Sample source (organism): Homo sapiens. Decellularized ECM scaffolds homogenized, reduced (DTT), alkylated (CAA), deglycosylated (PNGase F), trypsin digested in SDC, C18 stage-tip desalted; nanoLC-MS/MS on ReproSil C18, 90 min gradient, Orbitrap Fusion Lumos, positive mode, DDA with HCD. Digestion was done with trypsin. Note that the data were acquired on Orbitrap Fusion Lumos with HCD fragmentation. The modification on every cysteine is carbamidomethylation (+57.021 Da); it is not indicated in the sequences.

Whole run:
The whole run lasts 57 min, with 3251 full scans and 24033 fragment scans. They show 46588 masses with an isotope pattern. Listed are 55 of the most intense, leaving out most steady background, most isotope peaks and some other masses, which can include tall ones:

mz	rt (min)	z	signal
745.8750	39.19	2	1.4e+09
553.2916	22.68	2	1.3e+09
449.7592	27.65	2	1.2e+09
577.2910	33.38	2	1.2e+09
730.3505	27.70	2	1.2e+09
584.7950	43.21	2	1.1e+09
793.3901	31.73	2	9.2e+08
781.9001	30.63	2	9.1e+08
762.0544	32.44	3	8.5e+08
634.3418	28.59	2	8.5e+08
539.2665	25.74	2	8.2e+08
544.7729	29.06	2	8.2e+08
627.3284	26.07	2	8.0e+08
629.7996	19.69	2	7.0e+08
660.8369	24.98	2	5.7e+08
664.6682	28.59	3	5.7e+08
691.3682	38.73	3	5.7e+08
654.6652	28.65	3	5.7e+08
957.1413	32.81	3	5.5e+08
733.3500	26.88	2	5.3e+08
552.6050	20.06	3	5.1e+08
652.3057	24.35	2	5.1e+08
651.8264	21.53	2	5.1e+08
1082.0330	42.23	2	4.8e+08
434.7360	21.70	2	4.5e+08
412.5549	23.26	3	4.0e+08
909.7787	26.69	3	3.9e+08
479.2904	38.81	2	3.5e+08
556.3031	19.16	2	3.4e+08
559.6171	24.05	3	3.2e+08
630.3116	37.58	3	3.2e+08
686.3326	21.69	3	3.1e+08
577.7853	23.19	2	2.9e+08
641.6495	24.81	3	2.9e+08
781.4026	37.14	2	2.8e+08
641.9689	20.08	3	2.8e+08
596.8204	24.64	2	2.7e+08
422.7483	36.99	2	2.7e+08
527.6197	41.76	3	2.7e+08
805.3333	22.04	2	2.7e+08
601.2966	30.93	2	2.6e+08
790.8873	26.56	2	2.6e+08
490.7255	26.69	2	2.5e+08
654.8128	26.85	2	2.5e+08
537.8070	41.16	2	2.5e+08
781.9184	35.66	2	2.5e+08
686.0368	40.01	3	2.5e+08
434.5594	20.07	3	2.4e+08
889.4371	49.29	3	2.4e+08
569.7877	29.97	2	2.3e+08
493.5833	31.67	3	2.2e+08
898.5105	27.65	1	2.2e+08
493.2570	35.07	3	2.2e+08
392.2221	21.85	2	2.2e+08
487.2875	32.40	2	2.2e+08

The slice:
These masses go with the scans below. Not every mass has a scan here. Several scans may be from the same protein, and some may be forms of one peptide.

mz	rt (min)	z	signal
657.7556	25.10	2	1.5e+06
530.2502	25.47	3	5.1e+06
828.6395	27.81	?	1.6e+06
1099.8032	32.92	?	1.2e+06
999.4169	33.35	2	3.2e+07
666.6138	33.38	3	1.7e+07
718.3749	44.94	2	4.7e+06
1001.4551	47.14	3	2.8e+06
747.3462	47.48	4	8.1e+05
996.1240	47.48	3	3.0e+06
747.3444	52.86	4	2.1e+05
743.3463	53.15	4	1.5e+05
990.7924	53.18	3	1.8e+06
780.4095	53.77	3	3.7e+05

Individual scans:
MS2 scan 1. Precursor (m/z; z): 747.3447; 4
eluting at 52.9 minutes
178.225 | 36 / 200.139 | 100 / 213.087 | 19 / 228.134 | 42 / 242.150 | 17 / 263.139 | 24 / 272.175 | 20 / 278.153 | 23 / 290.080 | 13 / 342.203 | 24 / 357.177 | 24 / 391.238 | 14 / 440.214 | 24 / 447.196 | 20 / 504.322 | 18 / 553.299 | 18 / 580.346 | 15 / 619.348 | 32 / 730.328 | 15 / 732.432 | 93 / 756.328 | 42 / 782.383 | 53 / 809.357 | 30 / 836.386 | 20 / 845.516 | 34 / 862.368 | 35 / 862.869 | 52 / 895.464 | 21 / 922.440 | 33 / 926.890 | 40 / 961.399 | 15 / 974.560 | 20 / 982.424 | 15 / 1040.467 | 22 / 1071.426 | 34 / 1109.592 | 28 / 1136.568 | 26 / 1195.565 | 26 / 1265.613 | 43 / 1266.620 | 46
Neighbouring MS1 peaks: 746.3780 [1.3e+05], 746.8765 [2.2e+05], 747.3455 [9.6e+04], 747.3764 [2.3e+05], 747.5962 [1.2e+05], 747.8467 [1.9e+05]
Assignments: no assignments
Hits: no peptide assigned

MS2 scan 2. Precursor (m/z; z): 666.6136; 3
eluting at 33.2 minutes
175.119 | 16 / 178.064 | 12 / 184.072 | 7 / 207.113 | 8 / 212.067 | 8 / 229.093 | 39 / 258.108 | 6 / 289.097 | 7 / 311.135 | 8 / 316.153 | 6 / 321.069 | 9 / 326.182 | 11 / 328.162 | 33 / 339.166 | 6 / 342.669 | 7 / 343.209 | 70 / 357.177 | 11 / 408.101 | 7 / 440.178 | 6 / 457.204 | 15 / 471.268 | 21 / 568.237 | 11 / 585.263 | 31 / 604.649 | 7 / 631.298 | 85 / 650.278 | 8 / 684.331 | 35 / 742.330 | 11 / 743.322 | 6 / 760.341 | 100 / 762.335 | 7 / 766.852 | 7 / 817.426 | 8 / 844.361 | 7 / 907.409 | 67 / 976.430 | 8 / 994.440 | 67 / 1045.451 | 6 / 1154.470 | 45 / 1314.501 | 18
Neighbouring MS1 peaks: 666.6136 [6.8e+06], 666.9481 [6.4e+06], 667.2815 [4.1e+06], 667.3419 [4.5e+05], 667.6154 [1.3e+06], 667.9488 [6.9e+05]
Assignments: 175.119: y1+, 212.067: b2-NH3+, 229.093: b2+, 258.108: int(EQ), 289.097: int(CQ), 311.135: b3-NH3+, 316.153: y5++, 321.069: int(CC), 326.182: y3-NH3+, 328.162: b3+, 339.166: int(VEQ-H2O), 343.209: y3+, 357.177: int(VEQ), 408.101: int(CCS), 440.178: b4-NH3+, 457.204: b4+, 471.268: y4+, 568.237: b5-NH3+, 585.263: b5+, 631.298: y5+, 684.331: b6+, 742.330: y6-H2O+, 760.341: y6+, 844.361: b7+, 907.409: y7+, 976.430: y8-H2O+, 994.440: y8+, 1154.470: y9+, 1314.501: y10+
Hits:
1. NNVEQVCCSFECQPAR, confident, 99%
Protein: Collagen alpha-1(VI) chain (COL6A1, P12109)

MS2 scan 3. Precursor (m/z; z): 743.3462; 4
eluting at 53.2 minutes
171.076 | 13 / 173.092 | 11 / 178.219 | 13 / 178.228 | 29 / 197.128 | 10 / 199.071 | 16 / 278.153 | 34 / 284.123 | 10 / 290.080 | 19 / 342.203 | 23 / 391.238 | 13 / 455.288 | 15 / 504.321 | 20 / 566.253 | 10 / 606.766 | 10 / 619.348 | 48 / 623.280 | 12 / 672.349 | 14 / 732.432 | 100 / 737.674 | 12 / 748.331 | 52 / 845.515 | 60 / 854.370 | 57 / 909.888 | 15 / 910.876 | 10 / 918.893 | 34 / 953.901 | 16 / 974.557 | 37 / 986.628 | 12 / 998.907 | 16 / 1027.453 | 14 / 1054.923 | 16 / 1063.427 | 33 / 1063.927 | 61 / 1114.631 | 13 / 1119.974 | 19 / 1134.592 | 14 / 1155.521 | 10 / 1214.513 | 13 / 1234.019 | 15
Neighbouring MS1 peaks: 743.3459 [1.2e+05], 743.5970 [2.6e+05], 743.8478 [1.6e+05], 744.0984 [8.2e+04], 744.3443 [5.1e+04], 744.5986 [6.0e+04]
Assignments: 171.076: int(P[Oxidation]G), 278.153: y2+, 284.123: b3+, 290.080: int(EC), 342.203: int(ILD), 391.238: y3+, 455.288: int(ILDI), 504.321: y4+, 566.253: b6+, 606.766: b13++, 619.348: y5+, 623.280: b7+, 732.432: y6+, 748.331: b16++, 845.515: y7+, 854.370: b18++, 909.888: b19-H2O++, 918.893: b19++, 974.557: y8+, 998.907: b20++, 1027.453: b11+, 1054.923: b21-NH3++, 1063.427: b21++, 1063.927: b21++ isotope, 1119.974: b22++, 1134.592: y9+, 1155.521: b12+, 1234.019: b24++
Hits:
1. GPEGPQGPP[Oxidation]GHQGP[Oxidation]P[Oxidation]GPDECEILDIIMK, tentative, 55%
2. GPEGPQGPP[Oxidation]GHQGPP[Oxidation]GP[Oxidation]DECEILDIIMK, doubtful, 10%
3. another sequence or form, doubtful, 35%
Positional isomers that this scan does not fully resolve.
Protein: Collagen alpha-1(VI) chain (COL6A1, P12109), if the peptide is right

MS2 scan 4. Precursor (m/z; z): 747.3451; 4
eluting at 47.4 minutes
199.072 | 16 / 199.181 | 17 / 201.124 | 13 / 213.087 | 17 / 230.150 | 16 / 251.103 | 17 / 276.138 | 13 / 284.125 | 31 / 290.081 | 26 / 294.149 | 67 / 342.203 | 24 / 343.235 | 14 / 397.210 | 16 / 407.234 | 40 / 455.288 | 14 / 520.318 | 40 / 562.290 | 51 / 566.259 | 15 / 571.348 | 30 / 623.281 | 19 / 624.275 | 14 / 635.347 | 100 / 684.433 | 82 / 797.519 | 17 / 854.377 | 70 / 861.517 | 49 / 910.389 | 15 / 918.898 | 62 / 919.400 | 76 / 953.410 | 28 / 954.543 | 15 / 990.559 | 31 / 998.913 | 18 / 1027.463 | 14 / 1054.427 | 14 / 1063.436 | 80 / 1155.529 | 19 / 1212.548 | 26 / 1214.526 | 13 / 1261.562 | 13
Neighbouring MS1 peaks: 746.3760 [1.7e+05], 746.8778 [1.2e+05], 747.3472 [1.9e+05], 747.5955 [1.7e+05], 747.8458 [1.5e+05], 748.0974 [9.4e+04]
Assignments: 230.150: y2-CH4SO+, 276.138: y2-H2O+, 284.125: b3+, 290.081: int(EC), 294.149: y2+, 342.203: int(ILD), 343.235: y3-CH4SO+, 407.234: y3+, 455.288: int(ILDI), 520.318: y4+, 566.259: b6+, 571.348: y5-CH4SO+, 623.281: b7+, 635.347: y5+, 684.433: y6-CH4SO+, 797.519: y7-CH4SO+, 854.377: b18++, 861.517: y7+, 910.389: b19-NH3++, 918.898: b19++, 919.400: b19++ isotope, 990.559: y8+, 998.913: b20++, 1027.463: b11+, 1054.427: b21-H2O++, 1063.436: b21++, 1155.529: b12+, 1212.548: b13+
Hits:
1. GPEGPQGPP[Oxidation]GHQGPP[Oxidation]GP[Oxidation]DECEILDIIM[Oxidation]K, doubtful, 35%
2. GPEGPQGPP[Oxidation]GHQGP[Oxidation]P[Oxidation]GPDECEILDIIM[Oxidation]K, doubtful, 30%
3. another sequence or form, doubtful, 35%
Positional isomers that this scan does not fully resolve.
Protein: Collagen alpha-1(VI) chain (COL6A1, P12109), if the peptide is right

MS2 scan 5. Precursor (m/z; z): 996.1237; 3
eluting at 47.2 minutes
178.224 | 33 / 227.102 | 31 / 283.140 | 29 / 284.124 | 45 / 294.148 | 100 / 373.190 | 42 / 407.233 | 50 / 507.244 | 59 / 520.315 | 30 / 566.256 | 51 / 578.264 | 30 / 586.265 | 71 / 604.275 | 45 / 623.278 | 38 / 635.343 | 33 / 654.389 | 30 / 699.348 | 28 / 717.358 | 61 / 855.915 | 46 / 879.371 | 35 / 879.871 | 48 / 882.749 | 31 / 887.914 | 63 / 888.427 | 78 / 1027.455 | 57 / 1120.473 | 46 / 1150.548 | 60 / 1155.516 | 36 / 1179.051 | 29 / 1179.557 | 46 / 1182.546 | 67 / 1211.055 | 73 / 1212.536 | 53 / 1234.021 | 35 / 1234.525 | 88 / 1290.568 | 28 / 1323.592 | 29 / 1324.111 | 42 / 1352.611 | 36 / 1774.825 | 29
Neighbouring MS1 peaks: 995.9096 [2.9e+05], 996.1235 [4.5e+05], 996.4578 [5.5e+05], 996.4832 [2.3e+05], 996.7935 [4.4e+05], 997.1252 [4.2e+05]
Assignments: 227.102: int(PE), 283.140: int(GPQ), 284.124: b3+, 294.148: y2+, 407.233: y3+, 520.315: y4+, 566.256: b6+, 578.264: b12++, 623.278: b7+, 635.343: y5+, 855.915: y15-CH4SO++, 887.914: y15++, 1027.455: b11+, 1150.548: y21-CH4SO++, 1155.516: b12+, 1179.051: y22-CH4SO++, 1179.557: y22-CH4SO++ isotope, 1182.546: y21++, 1211.055: y22++, 1212.536: b13+, 1234.021: b24++, 1234.525: b24++ isotope, 1290.568: b25++, 1774.825: y15+
Hits:
1. GPEGPQGPP[Oxidation]GHQGPP[Oxidation]GP[Oxidation]DECEILDIIM[Oxidation]K, doubtful, 20%
2. GPEGPQGPP[Oxidation]GHQGP[Oxidation]P[Oxidation]GPDECEILDIIM[Oxidation]K, doubtful, 15%
3. another sequence or form, leaning, 65%
Positional isomers that this scan does not fully resolve.
Protein: Collagen alpha-1(VI) chain (COL6A1, P12109), if the peptide is right

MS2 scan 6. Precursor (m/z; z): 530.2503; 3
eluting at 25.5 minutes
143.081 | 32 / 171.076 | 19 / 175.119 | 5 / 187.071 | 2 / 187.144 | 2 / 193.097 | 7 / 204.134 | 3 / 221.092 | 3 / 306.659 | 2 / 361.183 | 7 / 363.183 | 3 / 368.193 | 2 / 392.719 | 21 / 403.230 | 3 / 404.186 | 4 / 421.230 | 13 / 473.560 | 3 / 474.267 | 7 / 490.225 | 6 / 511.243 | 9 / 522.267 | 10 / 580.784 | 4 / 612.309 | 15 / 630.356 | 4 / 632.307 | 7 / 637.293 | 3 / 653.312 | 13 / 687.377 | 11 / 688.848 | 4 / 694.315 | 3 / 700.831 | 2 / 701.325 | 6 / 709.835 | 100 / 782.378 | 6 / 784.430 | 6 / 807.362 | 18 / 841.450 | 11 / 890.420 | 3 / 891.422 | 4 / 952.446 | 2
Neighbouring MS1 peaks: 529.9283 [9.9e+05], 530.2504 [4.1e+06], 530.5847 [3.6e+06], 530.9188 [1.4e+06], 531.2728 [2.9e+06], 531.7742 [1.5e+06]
Assignments: 143.081: a2+, 171.076: b2+, 175.119: y1+, 187.071: int(EG), 361.183: y3+, 404.186: y7++, 473.560: y13+++, 490.225: y4+, 511.243: y14+++, 612.309: int(P[Oxidation]GLRGD), 637.293: y5+, 653.312: y12++, 694.315: y6+, 700.831: y13-H2O++, 701.325: y13-NH3++, 709.835: y13++, 782.378: b8+, 807.362: y7+, 952.446: b10+
Hits:
1. GP[Oxidation]P[Oxidation]GLRGDP[Oxidation]GFEGER, leaning, 75%
2. another sequence or form, doubtful, 25%
Protein: Collagen alpha-1(VI) chain (COL6A1, P12109), if the peptide is right

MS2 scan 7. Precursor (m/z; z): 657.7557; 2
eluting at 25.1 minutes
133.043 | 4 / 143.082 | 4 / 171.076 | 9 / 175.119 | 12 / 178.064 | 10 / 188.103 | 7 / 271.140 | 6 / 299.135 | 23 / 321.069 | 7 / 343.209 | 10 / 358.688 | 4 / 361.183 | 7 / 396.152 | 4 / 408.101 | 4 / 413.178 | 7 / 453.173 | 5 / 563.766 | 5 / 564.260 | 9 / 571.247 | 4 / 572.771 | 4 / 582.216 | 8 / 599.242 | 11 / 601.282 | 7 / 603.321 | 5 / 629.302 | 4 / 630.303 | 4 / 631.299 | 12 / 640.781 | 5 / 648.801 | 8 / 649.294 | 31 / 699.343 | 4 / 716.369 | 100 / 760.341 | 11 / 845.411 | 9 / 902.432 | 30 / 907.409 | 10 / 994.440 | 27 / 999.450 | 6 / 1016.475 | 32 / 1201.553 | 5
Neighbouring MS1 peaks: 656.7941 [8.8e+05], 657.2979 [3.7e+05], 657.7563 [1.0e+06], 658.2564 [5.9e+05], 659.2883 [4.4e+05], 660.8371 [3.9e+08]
Relative to scan 2, this peptide measures about 683.32 Da lighter. Shared peaks include that scan's y1+, y3+, y5+, y6+, y7+ and y8+.
Assignments: 133.043: a1+, 175.119: y1+, 321.069: b2+, 343.209: y3+, 408.101: b3+, 631.299: y5+, 760.341: y6+, 907.409: y7+, 994.440: y8+
Hits:
1. CCSFECQPAR, confident, 99%
Protein: Collagen alpha-1(VI) chain (COL6A1, P12109)

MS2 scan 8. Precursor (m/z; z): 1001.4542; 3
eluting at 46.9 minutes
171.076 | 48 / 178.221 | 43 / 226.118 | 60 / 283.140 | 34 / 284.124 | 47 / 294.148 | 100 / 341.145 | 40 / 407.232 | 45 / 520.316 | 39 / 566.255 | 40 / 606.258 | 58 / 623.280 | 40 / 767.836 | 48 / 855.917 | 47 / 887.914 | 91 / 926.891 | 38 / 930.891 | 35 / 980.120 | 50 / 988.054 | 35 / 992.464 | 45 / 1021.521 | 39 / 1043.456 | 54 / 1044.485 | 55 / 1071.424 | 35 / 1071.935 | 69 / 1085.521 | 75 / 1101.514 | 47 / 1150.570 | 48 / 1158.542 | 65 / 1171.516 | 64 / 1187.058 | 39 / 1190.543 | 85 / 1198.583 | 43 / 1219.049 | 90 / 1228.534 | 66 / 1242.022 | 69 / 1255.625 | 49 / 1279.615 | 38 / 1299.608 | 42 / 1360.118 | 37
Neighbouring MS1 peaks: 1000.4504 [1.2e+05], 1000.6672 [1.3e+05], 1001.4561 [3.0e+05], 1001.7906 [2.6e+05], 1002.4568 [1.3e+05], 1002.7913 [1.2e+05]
Assignments: 171.076: int(GP[Oxidation]), 226.118: int(PQ), 283.140: int(GPQ), 284.124: b3+, 294.148: y2+, 341.145: b4+, 407.232: y3+, 520.316: y4+, 566.255: b6+, 606.258: int(P[Oxidation]P[Oxidation]GHQG), 623.280: b7+, 855.917: y15-CH4SO++, 887.914: y15++, 926.891: b19++, 980.120: precursor-CH4SO+++, 1043.456: b11+, 1071.424: b21++, 1158.542: y21-CH4SO++, 1171.516: b12+, 1187.058: y22-CH4SO++, 1190.543: y21++, 1219.049: y22++, 1228.534: b13+, 1242.022: b24++, 1279.615: y10+, 1360.118: y25++
Hits:
1. GPEGPQGP[Oxidation]P[Oxidation]GHQGP[Oxidation]P[Oxidation]GPDECEILDIIM[Oxidation]K, doubtful, 15%
2. GPEGPQGP[Oxidation]P[Oxidation]GHQGPP[Oxidation]GP[Oxidation]DECEILDIIM[Oxidation]K, doubtful, 15%
3. another sequence or form, leaning, 70%
Positional isomers that this scan does not fully resolve.
Protein: Collagen alpha-1(VI) chain (COL6A1, P12109), if the peptide is right

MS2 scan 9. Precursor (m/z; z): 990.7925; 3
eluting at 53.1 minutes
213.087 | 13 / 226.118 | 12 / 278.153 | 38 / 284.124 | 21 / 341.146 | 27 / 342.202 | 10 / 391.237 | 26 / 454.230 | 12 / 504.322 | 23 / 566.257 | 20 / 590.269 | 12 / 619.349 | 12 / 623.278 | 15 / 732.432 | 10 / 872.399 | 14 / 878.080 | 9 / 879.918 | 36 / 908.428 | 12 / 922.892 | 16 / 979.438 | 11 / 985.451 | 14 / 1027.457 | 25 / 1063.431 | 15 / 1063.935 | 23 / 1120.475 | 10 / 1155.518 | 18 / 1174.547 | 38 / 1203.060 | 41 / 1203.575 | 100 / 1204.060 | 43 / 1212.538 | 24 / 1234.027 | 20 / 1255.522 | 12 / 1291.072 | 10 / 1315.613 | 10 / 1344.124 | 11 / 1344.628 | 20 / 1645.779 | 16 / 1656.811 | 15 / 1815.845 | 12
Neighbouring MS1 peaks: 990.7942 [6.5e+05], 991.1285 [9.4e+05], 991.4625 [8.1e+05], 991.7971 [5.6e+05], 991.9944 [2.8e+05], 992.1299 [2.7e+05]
Assignments: 213.087: int(PD), 226.118: int(PQ), 278.153: y2+, 284.124: b3+, 341.146: b4+, 342.202: int(ILD), 391.237: y3+, 504.322: y4+, 566.257: b6+, 590.269: int(PP[Oxidation]GHQG), 619.349: y5+, 623.278: b7+, 732.432: y6+, 879.918: y15++, 908.428: y16++, 1027.457: b11+, 1063.431: b21++, 1063.935: b21++ isotope, 1155.518: b12+, 1174.547: y21++, 1203.060: y22++, 1212.538: b13+, 1234.027: b24++, 1315.613: y24++, 1344.124: y25++, 1344.628: y25++ isotope, 1645.779: y14+, 1815.845: y16+
Hits:
1. GPEGPQGPP[Oxidation]GHQGP[Oxidation]P[Oxidation]GPDECEILDIIMK, tentative, 60%
2. GPEGPQGPP[Oxidation]GHQGPP[Oxidation]GP[Oxidation]DECEILDIIMK, doubtful, 5%
3. another sequence or form, doubtful, 35%
Positional isomers that this scan does not fully resolve.
Protein: Collagen alpha-1(VI) chain (COL6A1, P12109), if the peptide is right

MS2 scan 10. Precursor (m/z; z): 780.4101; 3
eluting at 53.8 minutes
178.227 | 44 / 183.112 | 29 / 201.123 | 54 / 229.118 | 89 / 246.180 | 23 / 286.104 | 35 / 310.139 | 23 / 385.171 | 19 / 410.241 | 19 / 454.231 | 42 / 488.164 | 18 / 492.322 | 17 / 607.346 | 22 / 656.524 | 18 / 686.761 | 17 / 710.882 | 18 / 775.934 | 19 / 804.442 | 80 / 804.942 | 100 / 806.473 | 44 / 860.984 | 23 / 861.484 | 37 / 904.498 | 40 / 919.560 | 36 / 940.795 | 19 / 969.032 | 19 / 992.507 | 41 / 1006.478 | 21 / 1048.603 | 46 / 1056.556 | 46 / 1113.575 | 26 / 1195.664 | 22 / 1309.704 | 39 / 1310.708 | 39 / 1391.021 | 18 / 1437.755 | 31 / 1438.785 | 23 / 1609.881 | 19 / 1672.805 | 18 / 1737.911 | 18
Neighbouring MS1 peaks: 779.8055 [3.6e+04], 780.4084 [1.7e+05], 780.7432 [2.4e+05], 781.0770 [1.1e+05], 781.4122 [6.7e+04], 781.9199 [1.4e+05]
Assignments: 201.123: a2+, 229.118: b2+, 246.180: y2+, 385.171: b4-H2O+, 492.322: y4+, 607.346: y5+, 710.882: y12-NH3++, 775.934: y13++, 804.442: y14++, 804.942: y14++ isotope, 806.473: y7+, 860.984: y15++, 861.484: y15++ isotope, 904.498: y16++, 919.560: y8+, 969.032: y17++, 1048.603: y9+, 1113.575: y20++, 1195.664: y10+, 1309.704: y11+, 1310.708: y11+ isotope, 1437.755: y12+
Hits:
1. LDSSESIGLQNFEIAKDFVVK, confident, 99%
Protein: Collagen alpha-1(VI) chain (COL6A1, P12109)

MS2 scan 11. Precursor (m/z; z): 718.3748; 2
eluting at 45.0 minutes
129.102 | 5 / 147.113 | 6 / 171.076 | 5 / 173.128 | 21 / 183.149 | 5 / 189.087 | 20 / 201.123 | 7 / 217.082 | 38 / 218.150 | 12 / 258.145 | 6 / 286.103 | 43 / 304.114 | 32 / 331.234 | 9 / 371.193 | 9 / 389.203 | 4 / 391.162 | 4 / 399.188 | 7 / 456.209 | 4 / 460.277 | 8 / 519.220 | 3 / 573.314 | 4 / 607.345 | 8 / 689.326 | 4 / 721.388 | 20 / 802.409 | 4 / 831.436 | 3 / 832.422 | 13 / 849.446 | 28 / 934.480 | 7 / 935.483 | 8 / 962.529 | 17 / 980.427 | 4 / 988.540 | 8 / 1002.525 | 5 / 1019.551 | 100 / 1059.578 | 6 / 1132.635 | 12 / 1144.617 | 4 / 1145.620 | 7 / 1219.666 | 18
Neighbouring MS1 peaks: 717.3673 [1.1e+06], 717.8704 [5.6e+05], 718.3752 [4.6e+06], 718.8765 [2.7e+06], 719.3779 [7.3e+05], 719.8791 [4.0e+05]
Assignments: 129.102: y1-H2O+, 147.113: y1+, 189.087: a2+, 201.123: y2-NH3+, 217.082: b2+, 218.150: y2+, 258.145: int(SIG), 286.103: b3-H2O+, 304.114: b3+, 331.234: y3+, 391.162: int(NFE), 399.188: b4-H2O+, 456.209: b5-H2O+, 460.277: y4+, 519.220: int(QNFE), 607.345: y5+, 721.388: y6+, 831.436: y7-H2O+, 832.422: y7-NH3+, 849.446: y7+, 962.529: y8+, 1002.525: y9-NH3+, 1019.551: y9+, 1132.635: y10+, 1219.666: y11+
Hits:
1. SESIGLQNFEIAK, confident, 99%
Protein: Collagen alpha-1(VI) chain (COL6A1, P12109)

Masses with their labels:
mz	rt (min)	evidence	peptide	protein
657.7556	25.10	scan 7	CCSFECQPAR	COL6A1
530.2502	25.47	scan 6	GP[Oxidation]P[Oxidation]GLRGDP[Oxidation]GFEGER (uncertain)	COL6A1, if the peptide is right
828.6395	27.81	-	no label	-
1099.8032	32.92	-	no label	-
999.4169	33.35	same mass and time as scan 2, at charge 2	NNVEQVCCSFECQPAR	COL6A1
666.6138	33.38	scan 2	NNVEQVCCSFECQPAR	COL6A1
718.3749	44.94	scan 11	SESIGLQNFEIAK	COL6A1
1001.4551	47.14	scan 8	GPEGPQGP[Oxidation]P[Oxidation]GHQGP[Oxidation]P[Oxidation]GPDECEILDIIM[Oxidation]K (only a guess)	COL6A1, if the peptide is right
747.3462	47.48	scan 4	GPEGPQGPP[Oxidation]GHQGPP[Oxidation]GP[Oxidation]DECEILDIIM[Oxidation]K (only a guess)	COL6A1, if the peptide is right
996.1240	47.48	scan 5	GPEGPQGPP[Oxidation]GHQGPP[Oxidation]GP[Oxidation]DECEILDIIM[Oxidation]K (only a guess)	COL6A1, if the peptide is right
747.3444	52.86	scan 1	no label	-
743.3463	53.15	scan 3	GPEGPQGPP[Oxidation]GHQGP[Oxidation]P[Oxidation]GPDECEILDIIMK (uncertain)	COL6A1, if the peptide is right
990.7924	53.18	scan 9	GPEGPQGPP[Oxidation]GHQGP[Oxidation]P[Oxidation]GPDECEILDIIMK (uncertain)	COL6A1, if the peptide is right
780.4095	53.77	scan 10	LDSSESIGLQNFEIAKDFVVK	COL6A1

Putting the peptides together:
- Scans 2, 7, 10 and 11: 4 peptides of Collagen alpha-1(VI) chain (COL6A1, P12109). These scans cover residues 241-256 and 620-640 of its 1028 residues. Scans 3, 4, 5, 6, 8 and 9 may belong here too.